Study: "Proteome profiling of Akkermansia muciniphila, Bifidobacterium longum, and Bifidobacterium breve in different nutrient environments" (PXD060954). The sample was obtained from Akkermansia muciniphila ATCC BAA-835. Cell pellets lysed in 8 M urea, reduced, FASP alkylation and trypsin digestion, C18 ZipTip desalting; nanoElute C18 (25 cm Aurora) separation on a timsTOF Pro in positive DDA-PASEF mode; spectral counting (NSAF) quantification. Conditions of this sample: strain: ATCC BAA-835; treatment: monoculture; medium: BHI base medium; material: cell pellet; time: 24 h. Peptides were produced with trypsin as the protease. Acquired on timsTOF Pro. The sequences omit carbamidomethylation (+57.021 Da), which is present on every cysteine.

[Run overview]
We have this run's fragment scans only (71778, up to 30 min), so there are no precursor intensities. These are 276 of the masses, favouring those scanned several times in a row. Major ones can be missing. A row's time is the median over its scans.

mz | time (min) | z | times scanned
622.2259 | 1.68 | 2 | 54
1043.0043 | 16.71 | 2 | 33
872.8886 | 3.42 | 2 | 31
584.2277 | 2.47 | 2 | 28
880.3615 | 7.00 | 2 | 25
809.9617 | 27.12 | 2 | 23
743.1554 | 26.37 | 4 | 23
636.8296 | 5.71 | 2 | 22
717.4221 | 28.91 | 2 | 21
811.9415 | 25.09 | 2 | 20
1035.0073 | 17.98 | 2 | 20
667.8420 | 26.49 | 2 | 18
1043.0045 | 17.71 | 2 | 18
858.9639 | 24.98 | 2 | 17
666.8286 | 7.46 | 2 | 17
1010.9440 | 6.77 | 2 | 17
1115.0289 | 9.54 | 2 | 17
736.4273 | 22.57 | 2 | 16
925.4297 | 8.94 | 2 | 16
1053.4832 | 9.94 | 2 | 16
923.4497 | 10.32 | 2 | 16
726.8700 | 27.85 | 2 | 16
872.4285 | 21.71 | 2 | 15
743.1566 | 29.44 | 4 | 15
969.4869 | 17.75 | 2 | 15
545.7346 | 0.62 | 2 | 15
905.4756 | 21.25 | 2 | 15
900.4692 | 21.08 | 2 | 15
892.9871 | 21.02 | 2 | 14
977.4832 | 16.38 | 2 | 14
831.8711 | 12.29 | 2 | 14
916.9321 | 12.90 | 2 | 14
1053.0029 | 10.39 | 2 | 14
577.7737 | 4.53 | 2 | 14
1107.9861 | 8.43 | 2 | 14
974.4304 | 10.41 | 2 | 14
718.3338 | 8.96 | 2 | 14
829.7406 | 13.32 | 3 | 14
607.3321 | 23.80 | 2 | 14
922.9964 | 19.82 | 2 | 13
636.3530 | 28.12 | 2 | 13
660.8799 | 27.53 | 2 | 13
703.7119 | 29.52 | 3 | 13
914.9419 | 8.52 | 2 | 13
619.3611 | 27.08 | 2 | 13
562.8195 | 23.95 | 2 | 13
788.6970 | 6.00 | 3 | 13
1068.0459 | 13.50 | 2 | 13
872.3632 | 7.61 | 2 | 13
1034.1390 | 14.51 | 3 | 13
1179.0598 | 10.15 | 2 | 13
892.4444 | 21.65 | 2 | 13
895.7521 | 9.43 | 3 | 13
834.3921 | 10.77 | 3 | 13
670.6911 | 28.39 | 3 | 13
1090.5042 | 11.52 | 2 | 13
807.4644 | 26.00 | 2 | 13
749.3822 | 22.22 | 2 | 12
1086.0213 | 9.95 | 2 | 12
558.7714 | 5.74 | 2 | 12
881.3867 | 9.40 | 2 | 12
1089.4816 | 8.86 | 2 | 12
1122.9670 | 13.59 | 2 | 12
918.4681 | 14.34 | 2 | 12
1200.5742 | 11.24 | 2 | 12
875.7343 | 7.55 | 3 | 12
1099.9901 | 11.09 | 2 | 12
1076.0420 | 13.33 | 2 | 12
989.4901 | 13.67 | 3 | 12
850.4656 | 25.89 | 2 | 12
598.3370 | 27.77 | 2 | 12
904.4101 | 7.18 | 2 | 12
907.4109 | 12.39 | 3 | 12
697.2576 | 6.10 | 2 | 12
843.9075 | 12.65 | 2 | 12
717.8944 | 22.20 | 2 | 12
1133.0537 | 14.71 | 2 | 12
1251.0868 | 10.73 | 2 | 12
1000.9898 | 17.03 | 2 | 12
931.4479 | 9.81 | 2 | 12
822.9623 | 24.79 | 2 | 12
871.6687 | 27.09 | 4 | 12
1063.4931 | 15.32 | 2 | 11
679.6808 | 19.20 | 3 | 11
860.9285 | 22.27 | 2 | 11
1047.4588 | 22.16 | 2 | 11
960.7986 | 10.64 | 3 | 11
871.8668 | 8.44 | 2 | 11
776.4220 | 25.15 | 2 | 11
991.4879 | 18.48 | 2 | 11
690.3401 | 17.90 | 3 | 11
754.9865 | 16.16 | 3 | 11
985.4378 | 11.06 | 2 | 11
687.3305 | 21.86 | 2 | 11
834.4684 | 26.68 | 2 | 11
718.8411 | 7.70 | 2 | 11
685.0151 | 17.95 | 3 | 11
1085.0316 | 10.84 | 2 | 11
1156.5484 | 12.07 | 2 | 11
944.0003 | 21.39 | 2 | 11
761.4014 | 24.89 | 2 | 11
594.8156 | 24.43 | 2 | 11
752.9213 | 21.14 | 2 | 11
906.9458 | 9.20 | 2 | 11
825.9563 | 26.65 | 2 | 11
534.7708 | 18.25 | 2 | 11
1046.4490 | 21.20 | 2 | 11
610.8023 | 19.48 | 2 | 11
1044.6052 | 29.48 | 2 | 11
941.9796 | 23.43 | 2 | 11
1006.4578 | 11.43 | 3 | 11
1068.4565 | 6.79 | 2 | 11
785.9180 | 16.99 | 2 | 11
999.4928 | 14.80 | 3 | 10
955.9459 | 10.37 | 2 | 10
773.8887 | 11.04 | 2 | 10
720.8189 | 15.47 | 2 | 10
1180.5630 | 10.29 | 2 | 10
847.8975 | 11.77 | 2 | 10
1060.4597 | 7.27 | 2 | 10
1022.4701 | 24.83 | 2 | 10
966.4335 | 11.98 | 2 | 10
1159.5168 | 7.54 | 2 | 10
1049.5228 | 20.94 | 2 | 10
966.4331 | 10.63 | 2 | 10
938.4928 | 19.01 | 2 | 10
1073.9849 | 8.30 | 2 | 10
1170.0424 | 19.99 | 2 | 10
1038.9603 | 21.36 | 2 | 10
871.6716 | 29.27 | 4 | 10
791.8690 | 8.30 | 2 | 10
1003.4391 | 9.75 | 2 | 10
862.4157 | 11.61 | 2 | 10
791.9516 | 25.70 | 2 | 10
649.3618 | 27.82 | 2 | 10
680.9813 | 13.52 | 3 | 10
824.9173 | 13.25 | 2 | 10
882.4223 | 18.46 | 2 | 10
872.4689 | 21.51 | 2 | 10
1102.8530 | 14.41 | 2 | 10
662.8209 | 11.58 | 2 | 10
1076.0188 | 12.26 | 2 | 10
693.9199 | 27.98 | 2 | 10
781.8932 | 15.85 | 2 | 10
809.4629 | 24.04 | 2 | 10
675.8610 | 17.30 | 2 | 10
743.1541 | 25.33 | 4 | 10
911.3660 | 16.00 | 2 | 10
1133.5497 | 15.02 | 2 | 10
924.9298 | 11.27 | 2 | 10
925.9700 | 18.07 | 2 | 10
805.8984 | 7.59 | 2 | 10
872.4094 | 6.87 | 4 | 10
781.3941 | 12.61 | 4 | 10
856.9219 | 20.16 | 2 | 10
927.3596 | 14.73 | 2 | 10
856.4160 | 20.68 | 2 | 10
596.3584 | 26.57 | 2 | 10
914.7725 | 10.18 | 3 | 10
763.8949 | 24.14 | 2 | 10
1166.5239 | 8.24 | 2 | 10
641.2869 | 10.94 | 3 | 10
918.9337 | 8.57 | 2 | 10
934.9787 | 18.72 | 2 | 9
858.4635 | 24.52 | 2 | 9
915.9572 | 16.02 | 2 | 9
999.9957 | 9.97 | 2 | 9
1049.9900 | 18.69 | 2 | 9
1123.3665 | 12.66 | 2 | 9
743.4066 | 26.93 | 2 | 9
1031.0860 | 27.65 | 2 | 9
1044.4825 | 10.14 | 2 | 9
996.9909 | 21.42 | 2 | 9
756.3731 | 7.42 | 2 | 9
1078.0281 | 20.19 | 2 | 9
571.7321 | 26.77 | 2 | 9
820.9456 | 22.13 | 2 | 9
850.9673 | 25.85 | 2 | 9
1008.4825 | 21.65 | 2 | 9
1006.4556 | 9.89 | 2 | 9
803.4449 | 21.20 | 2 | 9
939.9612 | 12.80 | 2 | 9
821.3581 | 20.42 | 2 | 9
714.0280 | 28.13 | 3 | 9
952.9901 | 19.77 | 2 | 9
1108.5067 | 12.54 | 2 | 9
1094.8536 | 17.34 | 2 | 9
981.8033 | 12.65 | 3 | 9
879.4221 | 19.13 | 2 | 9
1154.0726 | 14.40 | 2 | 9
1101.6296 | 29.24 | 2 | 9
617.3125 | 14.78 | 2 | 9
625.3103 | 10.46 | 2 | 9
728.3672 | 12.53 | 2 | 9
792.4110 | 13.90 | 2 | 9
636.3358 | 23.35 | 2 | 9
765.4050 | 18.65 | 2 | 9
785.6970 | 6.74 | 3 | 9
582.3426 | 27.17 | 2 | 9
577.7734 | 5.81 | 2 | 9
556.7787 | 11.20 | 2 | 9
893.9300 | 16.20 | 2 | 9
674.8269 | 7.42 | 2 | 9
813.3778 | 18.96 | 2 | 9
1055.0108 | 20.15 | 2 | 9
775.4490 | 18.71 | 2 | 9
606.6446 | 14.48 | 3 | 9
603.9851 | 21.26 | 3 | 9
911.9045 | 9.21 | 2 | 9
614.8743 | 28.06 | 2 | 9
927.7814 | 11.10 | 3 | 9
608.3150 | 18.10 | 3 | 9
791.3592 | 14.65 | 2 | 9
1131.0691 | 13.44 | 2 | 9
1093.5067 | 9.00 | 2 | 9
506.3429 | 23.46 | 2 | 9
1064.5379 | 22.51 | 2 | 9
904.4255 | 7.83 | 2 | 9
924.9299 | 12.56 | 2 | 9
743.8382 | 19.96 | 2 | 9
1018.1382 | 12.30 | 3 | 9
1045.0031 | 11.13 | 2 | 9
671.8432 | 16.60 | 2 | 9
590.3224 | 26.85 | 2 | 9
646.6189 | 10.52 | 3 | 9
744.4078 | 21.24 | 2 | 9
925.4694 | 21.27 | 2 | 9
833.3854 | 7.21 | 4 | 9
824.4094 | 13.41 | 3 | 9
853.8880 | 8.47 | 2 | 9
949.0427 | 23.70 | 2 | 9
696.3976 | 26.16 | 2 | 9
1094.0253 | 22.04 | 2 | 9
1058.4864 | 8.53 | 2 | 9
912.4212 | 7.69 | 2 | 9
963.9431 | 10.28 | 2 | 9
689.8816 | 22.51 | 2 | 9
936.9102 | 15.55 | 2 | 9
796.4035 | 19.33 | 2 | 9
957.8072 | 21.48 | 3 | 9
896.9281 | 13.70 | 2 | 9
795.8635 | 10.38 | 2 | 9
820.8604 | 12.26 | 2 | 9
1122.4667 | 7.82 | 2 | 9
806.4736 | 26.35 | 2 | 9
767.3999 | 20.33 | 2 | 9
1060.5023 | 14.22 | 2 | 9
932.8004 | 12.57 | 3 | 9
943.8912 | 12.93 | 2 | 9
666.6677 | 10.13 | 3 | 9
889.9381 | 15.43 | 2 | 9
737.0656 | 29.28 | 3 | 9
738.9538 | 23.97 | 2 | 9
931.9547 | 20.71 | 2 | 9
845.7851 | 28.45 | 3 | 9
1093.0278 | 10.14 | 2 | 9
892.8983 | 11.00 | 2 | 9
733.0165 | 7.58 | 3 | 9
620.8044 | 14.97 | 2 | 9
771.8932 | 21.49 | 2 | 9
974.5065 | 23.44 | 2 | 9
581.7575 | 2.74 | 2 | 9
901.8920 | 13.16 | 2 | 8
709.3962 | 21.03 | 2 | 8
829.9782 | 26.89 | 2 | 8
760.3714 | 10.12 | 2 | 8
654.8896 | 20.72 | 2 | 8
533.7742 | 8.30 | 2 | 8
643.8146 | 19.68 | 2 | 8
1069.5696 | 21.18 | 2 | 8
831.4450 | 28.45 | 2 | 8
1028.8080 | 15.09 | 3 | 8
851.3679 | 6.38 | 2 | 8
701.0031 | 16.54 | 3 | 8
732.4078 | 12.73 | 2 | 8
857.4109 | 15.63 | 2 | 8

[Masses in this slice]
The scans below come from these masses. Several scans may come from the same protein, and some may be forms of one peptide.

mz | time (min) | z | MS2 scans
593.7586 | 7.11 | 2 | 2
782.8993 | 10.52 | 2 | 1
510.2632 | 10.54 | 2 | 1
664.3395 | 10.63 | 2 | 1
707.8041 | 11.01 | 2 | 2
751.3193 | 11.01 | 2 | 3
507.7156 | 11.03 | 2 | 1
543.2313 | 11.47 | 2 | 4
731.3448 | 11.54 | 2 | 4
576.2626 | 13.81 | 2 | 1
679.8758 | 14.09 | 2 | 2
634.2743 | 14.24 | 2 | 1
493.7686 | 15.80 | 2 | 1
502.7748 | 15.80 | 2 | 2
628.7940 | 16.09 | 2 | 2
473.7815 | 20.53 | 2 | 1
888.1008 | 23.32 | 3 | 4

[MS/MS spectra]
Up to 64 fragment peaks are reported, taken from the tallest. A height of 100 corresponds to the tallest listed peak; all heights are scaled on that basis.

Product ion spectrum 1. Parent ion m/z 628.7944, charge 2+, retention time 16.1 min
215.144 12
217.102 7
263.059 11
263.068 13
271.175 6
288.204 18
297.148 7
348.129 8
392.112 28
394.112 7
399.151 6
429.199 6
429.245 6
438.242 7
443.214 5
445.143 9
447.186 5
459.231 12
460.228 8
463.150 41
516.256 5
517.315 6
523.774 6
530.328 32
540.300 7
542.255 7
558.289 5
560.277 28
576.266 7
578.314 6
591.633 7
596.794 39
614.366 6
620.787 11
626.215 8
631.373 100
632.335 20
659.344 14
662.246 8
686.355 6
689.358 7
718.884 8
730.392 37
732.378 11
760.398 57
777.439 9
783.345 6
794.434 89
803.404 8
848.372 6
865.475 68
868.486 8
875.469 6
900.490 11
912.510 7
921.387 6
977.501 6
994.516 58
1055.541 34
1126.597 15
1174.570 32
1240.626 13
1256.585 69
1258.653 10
Matched peaks: 263.07 b2, 271.18 y2-NH3, 288.20 y2, 392.11 b3, 399.15 b4-CH4SO, 445.14 b4-H2O, 463.15 b4, 530.33 y4, 596.79 parent-CH4SO^2, 626.22 b5, 631.37 y5, 794.43 y6, 865.48 y7, 977.50 y8-NH3, 994.52 y8, 1256.59 parent
Peptide candidates:
#1 DM(ox)EAYTLELR, 99%
Protein: Malate dehydrogenase (Oxaloacetate-decarboxylating) (NADP(+)) (Amuc_2106, B2UPN7)

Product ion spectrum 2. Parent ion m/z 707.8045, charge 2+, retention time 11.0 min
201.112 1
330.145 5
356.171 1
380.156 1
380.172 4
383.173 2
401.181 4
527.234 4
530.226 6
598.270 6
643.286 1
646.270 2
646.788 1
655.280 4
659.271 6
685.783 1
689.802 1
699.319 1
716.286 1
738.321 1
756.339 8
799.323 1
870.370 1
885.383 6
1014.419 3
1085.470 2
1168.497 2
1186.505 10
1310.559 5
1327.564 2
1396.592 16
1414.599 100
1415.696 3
Matched peaks: 330.15 b3, 356.17 int(AFH), 380.17 y3, 383.17 b4-H2O, 401.18 b4, 527.23 y4, 530.23 b5, 598.27 y5, 646.27 b12-H2O^2, 655.28 b12^2, 659.27 b6, 699.32 y6, 716.29 b7, 738.32 y7-H2O, 756.34 y7, 799.32 b8-H2O, 870.37 b9-H2O, 885.38 y8, 1014.42 y9, 1085.47 y10, 1168.50 y11-H2O, 1186.51 y11, 1414.60 parent
Peptide candidates:
#1 PMTAEEGTAFHHS, 99%
Protein: Glutamate decarboxylase (Amuc_0372, B2UN99)

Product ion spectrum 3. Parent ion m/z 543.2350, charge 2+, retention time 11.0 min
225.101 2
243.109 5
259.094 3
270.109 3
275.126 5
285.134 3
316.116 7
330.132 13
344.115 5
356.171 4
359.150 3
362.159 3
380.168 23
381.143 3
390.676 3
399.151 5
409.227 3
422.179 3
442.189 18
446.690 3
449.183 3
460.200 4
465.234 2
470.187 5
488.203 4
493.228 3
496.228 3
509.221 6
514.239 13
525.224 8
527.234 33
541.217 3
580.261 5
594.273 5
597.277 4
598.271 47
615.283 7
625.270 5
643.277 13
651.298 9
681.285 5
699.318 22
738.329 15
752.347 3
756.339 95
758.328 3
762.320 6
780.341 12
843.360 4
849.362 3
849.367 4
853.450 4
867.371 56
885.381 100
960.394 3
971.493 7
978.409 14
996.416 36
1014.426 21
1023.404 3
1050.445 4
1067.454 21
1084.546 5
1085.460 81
Compared with scan 2, this peptide measures about 329.14 Da lighter. The peaks in common include scan 2's y3, y4, y5, y6, y7, y8 and y9. Moved by the same mass: that scan's b6 to 330.13 (b3 here).
Matched peaks: 225.10 y2-H2O, 243.11 y2, 275.13 int(HH), 285.13 int(FH), 330.13 b3, 356.17 int(AFH), 362.16 y3-H2O, 380.17 y3, 422.18 b8^2, 460.20 a5, 470.19 b5-H2O, 488.20 b5, 493.23 int(AFHH), 509.22 y4-H2O, 527.23 y4, 541.22 b6-H2O, 580.26 y5-H2O, 598.27 y5, 699.32 y6, 738.33 y7-H2O, 756.34 y7, 843.36 b8, 867.37 y8-H2O, 885.38 y8, 996.42 y9-H2O, 1014.43 y9, 1085.46 parent
Peptide candidates:
#1 AEEGTAFHHS, 99%
Protein: Glutamate decarboxylase (Amuc_0372, B2UN99)

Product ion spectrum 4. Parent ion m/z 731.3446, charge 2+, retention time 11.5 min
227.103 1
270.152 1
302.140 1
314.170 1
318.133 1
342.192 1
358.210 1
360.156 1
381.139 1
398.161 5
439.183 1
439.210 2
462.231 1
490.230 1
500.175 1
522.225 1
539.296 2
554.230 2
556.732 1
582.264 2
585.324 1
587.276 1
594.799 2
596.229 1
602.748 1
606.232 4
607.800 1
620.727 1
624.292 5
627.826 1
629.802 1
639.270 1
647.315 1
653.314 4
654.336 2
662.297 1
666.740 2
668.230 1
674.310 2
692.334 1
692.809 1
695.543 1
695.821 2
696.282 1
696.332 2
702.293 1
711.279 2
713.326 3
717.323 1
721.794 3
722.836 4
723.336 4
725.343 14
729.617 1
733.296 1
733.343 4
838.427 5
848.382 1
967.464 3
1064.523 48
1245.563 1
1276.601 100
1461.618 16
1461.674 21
Matched peaks: 227.10 int(PE), 381.14 b4-NH3, 398.16 b4, 624.29 y5, 629.80 y11-H2O^2, 653.31 int(PDPEIT), 695.82 y12^2, 722.84 parent-NH3^2, 723.34 parent-NH3^2+i, 725.34 y6, 838.43 y7, 967.46 y8, 1064.52 y9, 1276.60 y11, 1461.67 parent
Peptide candidates:
#1 ANPDPEITYQDAK, 99%
Protein: Malate dehydrogenase (Oxaloacetate-decarboxylating) (NADP(+)) (Amuc_2106, B2UPN7)

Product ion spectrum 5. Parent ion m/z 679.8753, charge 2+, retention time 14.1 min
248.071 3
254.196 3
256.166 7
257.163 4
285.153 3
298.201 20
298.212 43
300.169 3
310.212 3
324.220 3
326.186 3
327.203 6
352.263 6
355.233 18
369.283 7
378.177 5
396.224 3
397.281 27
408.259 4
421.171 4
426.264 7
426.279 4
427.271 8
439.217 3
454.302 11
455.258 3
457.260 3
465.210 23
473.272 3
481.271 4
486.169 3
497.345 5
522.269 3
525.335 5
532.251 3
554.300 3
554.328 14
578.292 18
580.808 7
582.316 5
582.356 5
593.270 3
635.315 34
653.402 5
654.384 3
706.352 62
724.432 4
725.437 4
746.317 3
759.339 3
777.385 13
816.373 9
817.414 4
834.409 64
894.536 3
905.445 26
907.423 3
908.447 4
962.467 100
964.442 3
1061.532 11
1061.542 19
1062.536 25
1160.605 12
Matched peaks: 248.07 int(SC), 256.17 int(VVG), 285.15 int(VGAG), 298.21 b3, 327.20 int(VVGA), 355.23 int(VVVG), 369.28 a4, 378.18 y3, 397.28 b4, 454.30 b5, 465.21 y4, 497.35 a6, 522.27 y12-H2O^2, 525.34 b6, 578.29 y5, 580.81 y13^2, 582.36 b7, 635.32 y6, 653.40 b8, 706.35 y7, 724.43 b9, 777.39 y8, 834.41 y9, 894.54 b11, 905.45 y10, 962.47 y11, 1061.54 y12, 1160.61 y13
Peptide candidates:
#1 VVVVGAGAAGISCAK, 99%
Protein: Malate dehydrogenase (Oxaloacetate-decarboxylating) (NADP(+)) (Amuc_2106, B2UPN7)

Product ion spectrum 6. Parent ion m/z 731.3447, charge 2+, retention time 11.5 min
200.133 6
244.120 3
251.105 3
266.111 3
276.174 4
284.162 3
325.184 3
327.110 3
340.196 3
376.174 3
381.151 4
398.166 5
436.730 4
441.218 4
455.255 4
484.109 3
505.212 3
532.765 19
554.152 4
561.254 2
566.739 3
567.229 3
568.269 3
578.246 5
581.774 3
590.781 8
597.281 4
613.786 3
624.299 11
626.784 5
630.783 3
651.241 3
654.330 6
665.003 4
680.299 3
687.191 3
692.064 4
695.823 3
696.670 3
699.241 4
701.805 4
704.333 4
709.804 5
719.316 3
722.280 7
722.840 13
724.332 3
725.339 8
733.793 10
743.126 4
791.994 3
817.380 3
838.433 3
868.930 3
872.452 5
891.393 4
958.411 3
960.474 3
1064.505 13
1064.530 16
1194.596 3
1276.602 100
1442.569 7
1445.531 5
The same precursor as scan 4 and at about the same time. The peaks in common include scan 4's b4, y5, y6, y7, y9, y11 and y12^2.
Matched peaks: 266.11 b3-NH3, 398.17 b4, 532.77 y9^2, 581.77 y10-NH3^2, 624.30 y5, 695.82 y12^2, 722.84 parent-NH3^2, 725.34 y6, 838.43 y7, 1064.53 y9, 1276.60 y11
Peptide candidates:
#1 ANPDPEITYQDAK, 99%
Protein: Malate dehydrogenase (Oxaloacetate-decarboxylating) (NADP(+)) (Amuc_2106, B2UPN7)

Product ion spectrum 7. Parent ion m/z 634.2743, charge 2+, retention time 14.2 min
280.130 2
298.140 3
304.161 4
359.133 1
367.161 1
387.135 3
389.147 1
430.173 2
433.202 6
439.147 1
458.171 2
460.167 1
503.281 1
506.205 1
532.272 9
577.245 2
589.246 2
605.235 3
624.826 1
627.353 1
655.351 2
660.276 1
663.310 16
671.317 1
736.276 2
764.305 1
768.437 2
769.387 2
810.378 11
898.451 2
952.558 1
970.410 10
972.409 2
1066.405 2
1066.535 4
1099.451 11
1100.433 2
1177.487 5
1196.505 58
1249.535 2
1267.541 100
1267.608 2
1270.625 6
Matched peaks: 280.13 b3-H2O, 298.14 b3, 304.16 y2, 387.14 int(PEC), 430.17 a4, 433.20 y3, 439.15 int(CFM), 458.17 b4, 532.27 y4, 577.25 a5, 605.24 b5, 663.31 y5, 736.28 b6, 764.31 int(PECFMV), 810.38 y6, 970.41 y7, 1099.45 y8, 1196.51 y9, 1267.54 parent
Peptide candidates:
#1 APECFMVEER, 99%
Protein: Malate dehydrogenase (Oxaloacetate-decarboxylating) (NADP(+)) (Amuc_2106, B2UPN7)

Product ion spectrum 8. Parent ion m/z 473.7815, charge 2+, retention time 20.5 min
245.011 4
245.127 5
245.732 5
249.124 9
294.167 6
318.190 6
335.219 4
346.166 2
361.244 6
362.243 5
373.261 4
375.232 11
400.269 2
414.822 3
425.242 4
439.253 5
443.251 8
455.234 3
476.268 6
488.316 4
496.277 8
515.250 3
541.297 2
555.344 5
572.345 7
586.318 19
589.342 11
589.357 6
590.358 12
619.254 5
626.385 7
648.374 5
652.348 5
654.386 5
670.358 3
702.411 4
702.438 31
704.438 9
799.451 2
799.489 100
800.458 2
Matched peaks: 245.13 b2, 346.17 y3-NH3, 443.25 int(LISE), 476.27 y4, 589.36 y5, 702.44 y6, 799.49 y7, 800.46 b7
Peptide candidates:
#1 FPILISEK, 98%
Protein: Restriction endonuclease (Amuc_0062, B2ULB8)

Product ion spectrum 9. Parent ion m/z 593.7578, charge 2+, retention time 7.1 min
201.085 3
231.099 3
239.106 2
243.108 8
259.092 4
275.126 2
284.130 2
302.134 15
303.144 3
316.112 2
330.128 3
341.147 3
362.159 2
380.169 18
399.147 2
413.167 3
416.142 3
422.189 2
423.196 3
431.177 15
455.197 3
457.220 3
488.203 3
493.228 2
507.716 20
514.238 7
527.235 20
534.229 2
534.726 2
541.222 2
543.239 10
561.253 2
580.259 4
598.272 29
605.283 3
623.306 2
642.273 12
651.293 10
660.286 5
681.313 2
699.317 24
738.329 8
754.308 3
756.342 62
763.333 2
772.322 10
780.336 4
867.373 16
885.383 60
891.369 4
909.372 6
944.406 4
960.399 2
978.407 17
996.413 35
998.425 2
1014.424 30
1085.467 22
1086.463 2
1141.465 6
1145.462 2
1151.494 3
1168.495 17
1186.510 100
Compared with scan 3, this peptide measures about 101.05 Da heavier. Shared peaks include scan 3's y2, y3, y4, y5, y6, y7, y8 and y9. Shifted by that mass: scan 3's b3 to 431.18 (b4 here), b8 to 944.41 (b9 here).
Matched peaks: 201.09 int(AE), 231.10 int(EE-CO), 243.11 y2, 259.09 int(EE), 275.13 int(HH), 302.13 b3, 316.11 int(EEG), 330.13 int(AEE), 362.16 y3-H2O, 380.17 y3, 413.17 b4-H2O, 431.18 b4, 457.22 int(TAFH), 488.20 b5, 493.23 int(AFHH), 507.72 y9^2, 527.24 y4, 534.23 y10-H2O^2, 534.73 y10-H2O^2+i, 543.24 y10^2, 580.26 y5-H2O, 598.27 y5, 642.27 b7-H2O, 660.29 b7, 681.31 y6-H2O, 699.32 y6, 738.33 y7-H2O, 756.34 y7, 867.37 y8-H2O, 885.38 y8, 944.41 b9, 996.41 y9-H2O, 1014.42 y9, 1085.47 y10, 1086.46 y10+i, 1186.51 parent
Peptide candidates:
#1 TAEEGTAFHHS, 99%
Protein: Glutamate decarboxylase (Amuc_0372, B2UN99)

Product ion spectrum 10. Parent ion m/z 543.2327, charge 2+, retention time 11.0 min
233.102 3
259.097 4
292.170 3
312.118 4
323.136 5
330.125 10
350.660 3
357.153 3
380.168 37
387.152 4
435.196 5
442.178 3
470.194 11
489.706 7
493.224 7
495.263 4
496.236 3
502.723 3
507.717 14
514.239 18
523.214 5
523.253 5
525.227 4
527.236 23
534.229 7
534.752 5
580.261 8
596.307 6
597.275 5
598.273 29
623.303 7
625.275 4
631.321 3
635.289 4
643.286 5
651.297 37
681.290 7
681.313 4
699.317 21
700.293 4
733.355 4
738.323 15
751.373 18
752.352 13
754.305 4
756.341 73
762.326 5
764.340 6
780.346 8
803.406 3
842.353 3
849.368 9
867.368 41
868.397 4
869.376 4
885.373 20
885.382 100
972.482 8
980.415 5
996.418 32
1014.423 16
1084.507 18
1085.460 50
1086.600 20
Same precursor as scan 3 and at about the same time. Recurring here: scan 3's b3, y3, y4, y5, y6, y7, y8 and y9.
Matched peaks: 312.12 b3-H2O, 330.13 b3, 380.17 y3, 387.15 b4, 470.19 b5-H2O, 507.72 y9^2, 527.24 y4, 534.23 parent-H2O^2, 580.26 y5-H2O, 598.27 y5, 681.31 y6-H2O, 699.32 y6, 738.32 y7-H2O, 756.34 y7, 867.37 y8-H2O, 885.38 y8, 980.42 b9, 996.42 y9-H2O, 1014.42 y9, 1085.46 parent
Peptide candidates:
#1 AEEGTAFHHS, 99%
Protein: Glutamate decarboxylase (Amuc_0372, B2UN99)

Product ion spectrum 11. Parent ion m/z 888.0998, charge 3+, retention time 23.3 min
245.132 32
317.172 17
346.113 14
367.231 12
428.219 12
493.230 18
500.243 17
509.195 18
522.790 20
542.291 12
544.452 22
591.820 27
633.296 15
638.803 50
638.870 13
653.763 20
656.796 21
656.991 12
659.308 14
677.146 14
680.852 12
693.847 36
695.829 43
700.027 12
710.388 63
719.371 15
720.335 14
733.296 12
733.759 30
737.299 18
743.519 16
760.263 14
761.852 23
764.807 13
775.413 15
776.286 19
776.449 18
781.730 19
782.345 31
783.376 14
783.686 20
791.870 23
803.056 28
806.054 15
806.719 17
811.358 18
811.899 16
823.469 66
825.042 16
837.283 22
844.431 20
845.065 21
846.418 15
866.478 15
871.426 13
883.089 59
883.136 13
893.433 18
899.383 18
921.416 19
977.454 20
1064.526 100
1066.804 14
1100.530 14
Matched peaks: 245.13 b2, 638.80 y11^2, 695.83 y12^2, 710.39 b7, 806.72 y22^3, 811.36 y14^2, 823.47 b8, 1064.53 y9
Peptide candidates:
#1 LMAPSPIIFACANPDPEITYQDAK, 90%
Protein: Malate dehydrogenase (Oxaloacetate-decarboxylating) (NADP(+)) (Amuc_2106, B2UPN7)

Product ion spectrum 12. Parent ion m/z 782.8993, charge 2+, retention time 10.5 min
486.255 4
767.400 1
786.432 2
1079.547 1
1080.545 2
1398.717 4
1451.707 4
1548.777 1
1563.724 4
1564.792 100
Matched peaks: 486.26 b4, 767.40 y7, 1079.55 y10, 1451.71 y13, 1564.79 parent
Peptide candidates:
#1 IKEDPSQSALYTGR, 60%
Protein: Malate dehydrogenase (Oxaloacetate-decarboxylating) (NADP(+)) (Amuc_2106, B2UPN7), if the peptide is right

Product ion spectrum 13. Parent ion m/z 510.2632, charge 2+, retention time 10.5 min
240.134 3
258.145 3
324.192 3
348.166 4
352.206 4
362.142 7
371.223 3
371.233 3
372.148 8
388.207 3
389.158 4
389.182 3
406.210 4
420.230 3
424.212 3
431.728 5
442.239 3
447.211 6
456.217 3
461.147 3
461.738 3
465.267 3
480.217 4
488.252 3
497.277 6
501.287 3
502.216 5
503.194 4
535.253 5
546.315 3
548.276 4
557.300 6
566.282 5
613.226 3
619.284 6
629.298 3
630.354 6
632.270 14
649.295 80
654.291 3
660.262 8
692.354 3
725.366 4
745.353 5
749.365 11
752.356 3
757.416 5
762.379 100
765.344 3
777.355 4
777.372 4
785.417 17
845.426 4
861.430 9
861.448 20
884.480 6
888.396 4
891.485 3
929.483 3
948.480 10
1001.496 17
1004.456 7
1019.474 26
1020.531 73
Matched peaks: 240.13 b3-H2O, 258.15 b3, 372.15 int(NEQ), 389.18 y3-NH3, 406.21 y3, 503.19 int(NEQM), 535.25 y4, 632.27 y5-NH3, 649.30 y5, 745.35 y6-NH3, 762.38 y6, 861.45 y7, 948.48 y8
Peptide candidates:
#1 ASVINEQMK, 99%
Protein: Malate dehydrogenase (Oxaloacetate-decarboxylating) (NADP(+)) (Amuc_2106, B2UPN7)

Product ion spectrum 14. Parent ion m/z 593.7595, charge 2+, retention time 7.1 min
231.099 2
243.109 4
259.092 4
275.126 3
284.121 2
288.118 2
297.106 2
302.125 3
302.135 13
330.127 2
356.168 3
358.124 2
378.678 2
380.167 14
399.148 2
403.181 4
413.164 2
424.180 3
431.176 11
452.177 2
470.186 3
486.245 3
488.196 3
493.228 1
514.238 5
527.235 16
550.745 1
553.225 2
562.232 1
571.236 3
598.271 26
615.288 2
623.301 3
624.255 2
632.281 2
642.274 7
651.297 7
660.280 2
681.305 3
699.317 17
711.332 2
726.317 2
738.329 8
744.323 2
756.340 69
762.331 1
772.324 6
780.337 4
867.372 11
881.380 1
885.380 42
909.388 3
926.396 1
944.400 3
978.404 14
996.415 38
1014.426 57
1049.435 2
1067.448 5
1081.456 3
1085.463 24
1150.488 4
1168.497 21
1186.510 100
Same precursor as scan 9 and at about the same time. Shared peaks include scan 9's y3, y4, y5, y6, y7, y8, y9 and y10.
Matched peaks: 231.10 int(EE-CO), 243.11 y2, 259.09 int(EE), 275.13 int(HH), 284.12 b3-H2O, 288.12 int(EGT), 302.14 b3, 330.13 int(AEE), 356.17 int(AFH), 378.68 y7^2, 380.17 y3, 403.18 a4, 413.16 b4-H2O, 431.18 b4, 470.19 b5-H2O, 488.20 b5, 493.23 int(AFHH), 527.24 y4, 571.24 b6-H2O, 598.27 y5, 642.27 b7-H2O, 660.28 b7, 681.31 y6-H2O, 699.32 y6, 738.33 y7-H2O, 756.34 y7, 867.37 y8-H2O, 885.38 y8, 926.40 b9-H2O, 944.40 b9, 996.42 y9-H2O, 1014.43 y9, 1067.45 y10-H2O, 1081.46 b10, 1085.46 y10, 1186.51 parent
Peptide candidates:
#1 TAEEGTAFHHS, 99%
Protein: Glutamate decarboxylase (Amuc_0372, B2UN99)

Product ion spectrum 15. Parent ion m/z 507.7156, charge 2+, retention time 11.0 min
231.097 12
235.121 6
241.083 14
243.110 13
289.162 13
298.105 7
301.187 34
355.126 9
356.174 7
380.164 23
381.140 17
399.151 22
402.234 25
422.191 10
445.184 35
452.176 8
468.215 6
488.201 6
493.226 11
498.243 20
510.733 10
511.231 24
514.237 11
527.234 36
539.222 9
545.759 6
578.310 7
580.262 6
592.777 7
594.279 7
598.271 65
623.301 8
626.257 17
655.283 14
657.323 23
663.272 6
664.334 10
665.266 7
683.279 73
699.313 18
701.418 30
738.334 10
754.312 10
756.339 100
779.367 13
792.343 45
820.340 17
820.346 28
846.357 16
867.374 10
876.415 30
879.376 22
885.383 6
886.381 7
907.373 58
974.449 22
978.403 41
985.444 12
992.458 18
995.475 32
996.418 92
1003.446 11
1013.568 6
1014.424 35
Relative to scan 10, this peptide measures about 71.03 Da lighter. The peaks in common include scan 10's y3, y4, y5, y6, y7 and y8.
Matched peaks: 231.10 a2, 241.08 b2-H2O, 243.11 y2, 298.11 b3-H2O, 356.17 int(AFH), 380.16 y3, 399.15 b4-H2O, 422.19 int(FHH), 488.20 b5, 493.23 int(AFHH), 527.23 y4, 580.26 y5-H2O, 598.27 y5, 699.31 y6, 738.33 y7-H2O, 754.31 b7-H2O, 756.34 y7, 867.37 y8-H2O, 885.38 y8, 1014.42 parent
Peptide candidates:
#1 EEGTAFHHS, 99%
Protein: Glutamate decarboxylase (Amuc_0372, B2UN99)

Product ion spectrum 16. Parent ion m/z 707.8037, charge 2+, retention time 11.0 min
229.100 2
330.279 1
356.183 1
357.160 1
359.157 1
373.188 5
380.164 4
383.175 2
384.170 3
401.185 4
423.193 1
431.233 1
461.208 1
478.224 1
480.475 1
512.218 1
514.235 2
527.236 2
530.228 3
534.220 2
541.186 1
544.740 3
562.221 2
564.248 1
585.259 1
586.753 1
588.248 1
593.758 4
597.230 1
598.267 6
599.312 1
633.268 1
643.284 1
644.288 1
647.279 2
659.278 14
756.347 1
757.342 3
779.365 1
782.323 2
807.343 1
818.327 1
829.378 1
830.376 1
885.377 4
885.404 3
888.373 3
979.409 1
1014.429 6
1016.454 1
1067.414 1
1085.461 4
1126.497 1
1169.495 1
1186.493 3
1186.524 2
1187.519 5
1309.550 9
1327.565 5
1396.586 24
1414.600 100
The same precursor as scan 2 and at about the same time. The peaks in common include that scan's y3, y4, y5, y7, y8, y9, y10 and y11.
Matched peaks: 229.10 b2, 359.16 int(EGTA), 373.19 a4, 380.16 y3, 383.18 b4-H2O, 401.19 b4, 512.22 b5-H2O, 527.24 y4, 530.23 b5, 534.22 y10-H2O^2, 586.75 b11^2, 593.76 y11^2, 598.27 y5, 659.28 b6, 756.35 y7, 885.38 y8, 888.37 b9, 1014.43 y9, 1085.46 y10, 1186.52 y11, 1309.55 b12, 1414.60 parent
Peptide candidates:
#1 PMTAEEGTAFHHS, 99%
Protein: Glutamate decarboxylase (Amuc_0372, B2UN99)

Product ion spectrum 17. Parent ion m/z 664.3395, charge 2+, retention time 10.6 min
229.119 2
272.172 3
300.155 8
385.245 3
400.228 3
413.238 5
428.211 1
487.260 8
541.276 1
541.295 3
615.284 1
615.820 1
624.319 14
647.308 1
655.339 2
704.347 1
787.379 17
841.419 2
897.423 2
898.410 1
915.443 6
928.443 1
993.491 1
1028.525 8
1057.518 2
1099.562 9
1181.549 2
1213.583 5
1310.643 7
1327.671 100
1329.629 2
Matched peaks: 229.12 b2, 272.17 y2, 300.16 b3, 385.25 a4, 400.23 y3, 413.24 b4, 428.21 int(DALQ), 487.26 y4, 541.28 y9-H2O^2, 541.30 b5, 624.32 y5, 655.34 parent-H2O^2, 787.38 y6, 841.42 b7, 897.42 y7-H2O, 898.41 y7-NH3, 915.44 y7, 928.44 b8, 1028.53 y8, 1099.56 y9, 1327.67 parent
Peptide candidates:
#1 LDALQYHSQPR, 99%
Protein: Malate dehydrogenase (Oxaloacetate-decarboxylating) (NADP(+)) (Amuc_2106, B2UPN7)

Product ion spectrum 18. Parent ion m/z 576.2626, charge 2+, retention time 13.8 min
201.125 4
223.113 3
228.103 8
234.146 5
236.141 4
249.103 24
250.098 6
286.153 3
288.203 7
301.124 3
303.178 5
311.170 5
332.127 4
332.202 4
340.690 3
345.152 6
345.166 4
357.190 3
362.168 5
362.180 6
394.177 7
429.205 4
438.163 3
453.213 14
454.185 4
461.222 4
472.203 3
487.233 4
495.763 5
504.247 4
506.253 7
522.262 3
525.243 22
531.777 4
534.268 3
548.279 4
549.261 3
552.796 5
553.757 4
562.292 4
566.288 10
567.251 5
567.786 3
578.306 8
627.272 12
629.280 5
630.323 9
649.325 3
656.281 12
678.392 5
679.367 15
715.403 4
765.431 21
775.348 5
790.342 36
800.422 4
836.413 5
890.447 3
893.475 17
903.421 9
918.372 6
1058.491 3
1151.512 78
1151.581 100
Matched peaks: 234.15 y2, 362.18 b3, 525.24 b4, 567.25 parent-H2O^2, 627.27 y5, 656.28 b5, 790.34 y6, 903.42 y7, 918.37 b7, 1151.51 parent
Peptide candidates:
#1 (pyro)-EHIYMFDSK, 45%
Protein: Malate dehydrogenase (Oxaloacetate-decarboxylating) (NADP(+)) (Amuc_2106, B2UPN7), if the peptide is right

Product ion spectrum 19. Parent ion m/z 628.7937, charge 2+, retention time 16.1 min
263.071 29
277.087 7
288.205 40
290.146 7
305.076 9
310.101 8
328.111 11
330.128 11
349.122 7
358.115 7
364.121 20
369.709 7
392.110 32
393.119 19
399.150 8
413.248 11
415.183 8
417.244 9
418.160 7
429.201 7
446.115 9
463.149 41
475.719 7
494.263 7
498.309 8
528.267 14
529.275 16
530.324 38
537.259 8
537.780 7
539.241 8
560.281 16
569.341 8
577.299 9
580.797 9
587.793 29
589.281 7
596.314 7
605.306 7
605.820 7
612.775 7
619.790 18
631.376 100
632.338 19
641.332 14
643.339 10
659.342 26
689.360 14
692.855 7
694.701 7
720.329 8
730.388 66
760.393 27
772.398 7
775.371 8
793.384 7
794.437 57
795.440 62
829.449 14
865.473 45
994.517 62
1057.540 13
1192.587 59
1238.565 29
Same precursor as scan 1 and at about the same time. Recurring here: scan 1's b3, b4, y2, y4, y5, y6, y7 and y8.
Matched peaks: 263.07 b2, 277.09 int(M(ox)E), 288.21 y2, 328.11 b3-CH4SO, 364.12 a3, 392.11 b3, 399.15 b4-CH4SO, 417.24 y3, 463.15 b4, 530.32 y4, 619.79 parent-H2O^2, 631.38 y5, 794.44 y6, 865.47 y7, 994.52 y8
Peptide candidates:
#1 DM(ox)EAYTLELR, 99%
Protein: Malate dehydrogenase (Oxaloacetate-decarboxylating) (NADP(+)) (Amuc_2106, B2UPN7)

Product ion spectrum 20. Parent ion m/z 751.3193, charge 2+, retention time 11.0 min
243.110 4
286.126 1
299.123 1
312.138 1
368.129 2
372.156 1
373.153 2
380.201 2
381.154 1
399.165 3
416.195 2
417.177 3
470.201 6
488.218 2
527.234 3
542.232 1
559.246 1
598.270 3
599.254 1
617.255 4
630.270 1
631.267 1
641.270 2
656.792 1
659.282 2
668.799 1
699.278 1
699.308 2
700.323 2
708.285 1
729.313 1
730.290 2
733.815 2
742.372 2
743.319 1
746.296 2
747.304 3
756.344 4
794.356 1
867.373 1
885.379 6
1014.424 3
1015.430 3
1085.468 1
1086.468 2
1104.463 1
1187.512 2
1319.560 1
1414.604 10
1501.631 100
Compared with scan 2, this peptide measures about 87.03 Da heavier. The peaks in common include that scan's y4, y5, y6, y7, y8, y9 and y10. Moved by the same mass: scan 2's b3 to 417.18 (b4 here), b4 to 488.22 (b5 here), b5 to 617.26 (b6 here), b6 to 746.30 (b7 here).
Matched peaks: 243.11 y2, 399.17 b4-H2O, 417.18 b4, 470.20 b5-H2O, 488.22 b5, 527.23 y4, 598.27 y5, 599.25 b6-H2O, 617.26 b6, 630.27 b12^2, 659.28 y12^2, 699.31 y6, 746.30 b7, 756.34 y7, 867.37 y8-H2O, 885.38 y8, 1014.42 y9, 1015.43 y9+i, 1085.47 y10, 1086.47 y10+i, 1104.46 b11-H2O, 1414.60 y13, 1501.63 parent
Peptide candidates:
#1 SPMTAEEGTAFHHS, 99%
Protein: Glutamate decarboxylase (Amuc_0372, B2UN99)

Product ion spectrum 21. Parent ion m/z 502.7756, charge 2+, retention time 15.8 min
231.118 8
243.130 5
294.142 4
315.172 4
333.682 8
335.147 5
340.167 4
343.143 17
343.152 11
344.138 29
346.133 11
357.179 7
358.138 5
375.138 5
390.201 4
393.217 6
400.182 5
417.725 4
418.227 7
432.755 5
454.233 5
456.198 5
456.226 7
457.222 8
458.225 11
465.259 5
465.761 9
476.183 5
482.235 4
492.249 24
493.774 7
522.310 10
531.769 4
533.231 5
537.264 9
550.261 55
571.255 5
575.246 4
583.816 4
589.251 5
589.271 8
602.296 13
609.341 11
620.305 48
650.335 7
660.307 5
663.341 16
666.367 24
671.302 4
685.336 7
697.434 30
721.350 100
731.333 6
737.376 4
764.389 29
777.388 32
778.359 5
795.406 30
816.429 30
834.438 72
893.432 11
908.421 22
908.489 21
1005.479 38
Matched peaks: 417.73 y7^2, 458.23 int(LTQD), 465.26 y8-H2O^2, 476.18 int(TQDM), 492.25 y4, 493.77 parent-H2O^2, 602.30 y5-H2O, 620.31 y5, 721.35 y6, 816.43 y7-H2O, 834.44 y7
Peptide candidates:
#1 GLLTQDMVK, 99%
Protein: Malate dehydrogenase (Oxaloacetate-decarboxylating) (NADP(+)) (Amuc_2106, B2UPN7)
Another precursor seems to contribute: LENLFDQK, charge 2, m/z 503.76; its peaks: 357.18 b3, 390.20 y3, 537.26 y4, 764.39 y6, 893.43 y7

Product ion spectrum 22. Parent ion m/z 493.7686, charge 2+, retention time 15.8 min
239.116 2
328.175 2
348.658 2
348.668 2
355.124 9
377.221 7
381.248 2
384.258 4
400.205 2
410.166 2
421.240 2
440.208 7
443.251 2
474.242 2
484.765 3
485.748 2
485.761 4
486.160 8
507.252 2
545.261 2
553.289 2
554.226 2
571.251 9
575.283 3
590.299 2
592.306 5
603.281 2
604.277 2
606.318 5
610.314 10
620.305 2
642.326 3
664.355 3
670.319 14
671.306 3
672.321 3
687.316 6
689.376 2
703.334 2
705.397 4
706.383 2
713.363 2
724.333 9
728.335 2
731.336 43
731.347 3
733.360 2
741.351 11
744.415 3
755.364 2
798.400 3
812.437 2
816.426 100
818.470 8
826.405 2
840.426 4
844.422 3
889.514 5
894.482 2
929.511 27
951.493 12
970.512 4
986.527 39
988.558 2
Relative to scan 21, this peptide measures about 18.01 Da lighter. Shared peaks include that scan's y5. Moved by the same mass: that scan's y6 to 703.33, y7 to 816.43.
Matched peaks: 377.22 y3, 400.21 y7-NH3^2, 474.24 y4-H2O, 484.77 parent-H2O^2, 592.31 b6-H2O, 603.28 y5-NH3, 610.31 b6, 620.31 y5, 703.33 y6, 713.36 a7, 724.33 b7-NH3, 741.35 b7, 816.43 y7, 840.43 b8, 929.51 y8, 986.53 parent
Peptide candidates:
#1 GLLT(-h2o)QDMVK, 85%
Protein: Malate dehydrogenase (Oxaloacetate-decarboxylating) (NADP(+)) (Amuc_2106, B2UPN7)

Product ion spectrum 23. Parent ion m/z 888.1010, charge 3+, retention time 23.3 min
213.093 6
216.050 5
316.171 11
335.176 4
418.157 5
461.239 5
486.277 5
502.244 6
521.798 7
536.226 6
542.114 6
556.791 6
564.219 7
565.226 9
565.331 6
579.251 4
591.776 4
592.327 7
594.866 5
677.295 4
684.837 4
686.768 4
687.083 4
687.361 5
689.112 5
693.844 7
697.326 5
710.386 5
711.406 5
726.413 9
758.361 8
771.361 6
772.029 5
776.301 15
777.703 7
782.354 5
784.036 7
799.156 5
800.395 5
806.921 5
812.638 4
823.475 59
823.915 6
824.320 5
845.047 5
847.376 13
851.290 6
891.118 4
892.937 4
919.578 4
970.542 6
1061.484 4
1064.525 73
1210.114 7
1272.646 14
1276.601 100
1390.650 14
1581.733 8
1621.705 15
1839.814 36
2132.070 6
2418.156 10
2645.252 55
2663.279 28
Same precursor as scan 11 and at about the same time. Shared peaks include that scan's b7, b8 and y9.
Matched peaks: 316.17 b3, 461.24 y4, 710.39 b7, 823.48 b8, 970.54 b9, 1064.53 y9, 1272.65 b12, 1276.60 y11, 1390.65 y12, 1581.73 b15-NH3, 1621.71 y14, 1839.81 y16, 2418.16 y22
Peptide candidates:
#1 LMAPSPIIFACANPDPEITYQDAK, 90%
Protein: Malate dehydrogenase (Oxaloacetate-decarboxylating) (NADP(+)) (Amuc_2106, B2UPN7)

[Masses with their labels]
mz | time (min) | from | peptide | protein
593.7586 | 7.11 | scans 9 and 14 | TAEEGTAFHHS | Glutamate decarboxylase (B2UN99)
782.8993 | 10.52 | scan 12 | IKEDPSQSALYTGR (uncertain) | Malate dehydrogenase (Oxaloacetate-decarboxylating) (NADP(+)) (B2UPN7), if the peptide is right
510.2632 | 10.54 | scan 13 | ASVINEQMK | Malate dehydrogenase (Oxaloacetate-decarboxylating) (NADP(+)) (B2UPN7)
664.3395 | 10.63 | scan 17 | LDALQYHSQPR | Malate dehydrogenase (Oxaloacetate-decarboxylating) (NADP(+)) (B2UPN7)
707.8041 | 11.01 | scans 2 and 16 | PMTAEEGTAFHHS | Glutamate decarboxylase (B2UN99)
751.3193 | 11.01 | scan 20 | SPMTAEEGTAFHHS | Glutamate decarboxylase (B2UN99)
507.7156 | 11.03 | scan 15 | EEGTAFHHS | Glutamate decarboxylase (B2UN99)
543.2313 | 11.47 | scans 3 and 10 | AEEGTAFHHS | Glutamate decarboxylase (B2UN99)
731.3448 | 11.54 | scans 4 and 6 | ANPDPEITYQDAK | Malate dehydrogenase (Oxaloacetate-decarboxylating) (NADP(+)) (B2UPN7)
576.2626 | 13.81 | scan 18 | (pyro)-EHIYMFDSK (only a guess) | Malate dehydrogenase (Oxaloacetate-decarboxylating) (NADP(+)) (B2UPN7), if the peptide is right
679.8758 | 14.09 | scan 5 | VVVVGAGAAGISCAK | Malate dehydrogenase (Oxaloacetate-decarboxylating) (NADP(+)) (B2UPN7)
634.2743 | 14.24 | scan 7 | APECFMVEER | Malate dehydrogenase (Oxaloacetate-decarboxylating) (NADP(+)) (B2UPN7)
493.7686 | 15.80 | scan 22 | GLLT(-h2o)QDMVK | Malate dehydrogenase (Oxaloacetate-decarboxylating) (NADP(+)) (B2UPN7)
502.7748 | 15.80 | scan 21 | GLLTQDMVK | Malate dehydrogenase (Oxaloacetate-decarboxylating) (NADP(+)) (B2UPN7)
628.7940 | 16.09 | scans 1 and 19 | DM(ox)EAYTLELR | Malate dehydrogenase (Oxaloacetate-decarboxylating) (NADP(+)) (B2UPN7)
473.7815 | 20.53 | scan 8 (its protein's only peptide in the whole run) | FPILISEK | Restriction endonuclease (B2ULB8) (rests on one peptide)
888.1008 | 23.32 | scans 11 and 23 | LMAPSPIIFACANPDPEITYQDAK | Malate dehydrogenase (Oxaloacetate-decarboxylating) (NADP(+)) (B2UPN7)

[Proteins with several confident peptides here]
- Scans 1, 4, 5, 6, 7, 11, 13, 17, 19, 21, 22 and 23: 8 peptides of Malate dehydrogenase (Oxaloacetate-decarboxylating) (NADP(+)) (Amuc_2106, B2UPN7). These scans cover residues 7-17, 140-149, 190-204, 264-296, 333-341 and 409-418 of its 436 residues. Scans 12 and 18 may belong here too.
- Scans 2, 3, 9, 10, 14, 15, 16 and 20: 5 peptides of Glutamate decarboxylase (Amuc_0372, B2UN99). These scans cover residues 453-466 of its 466 residues.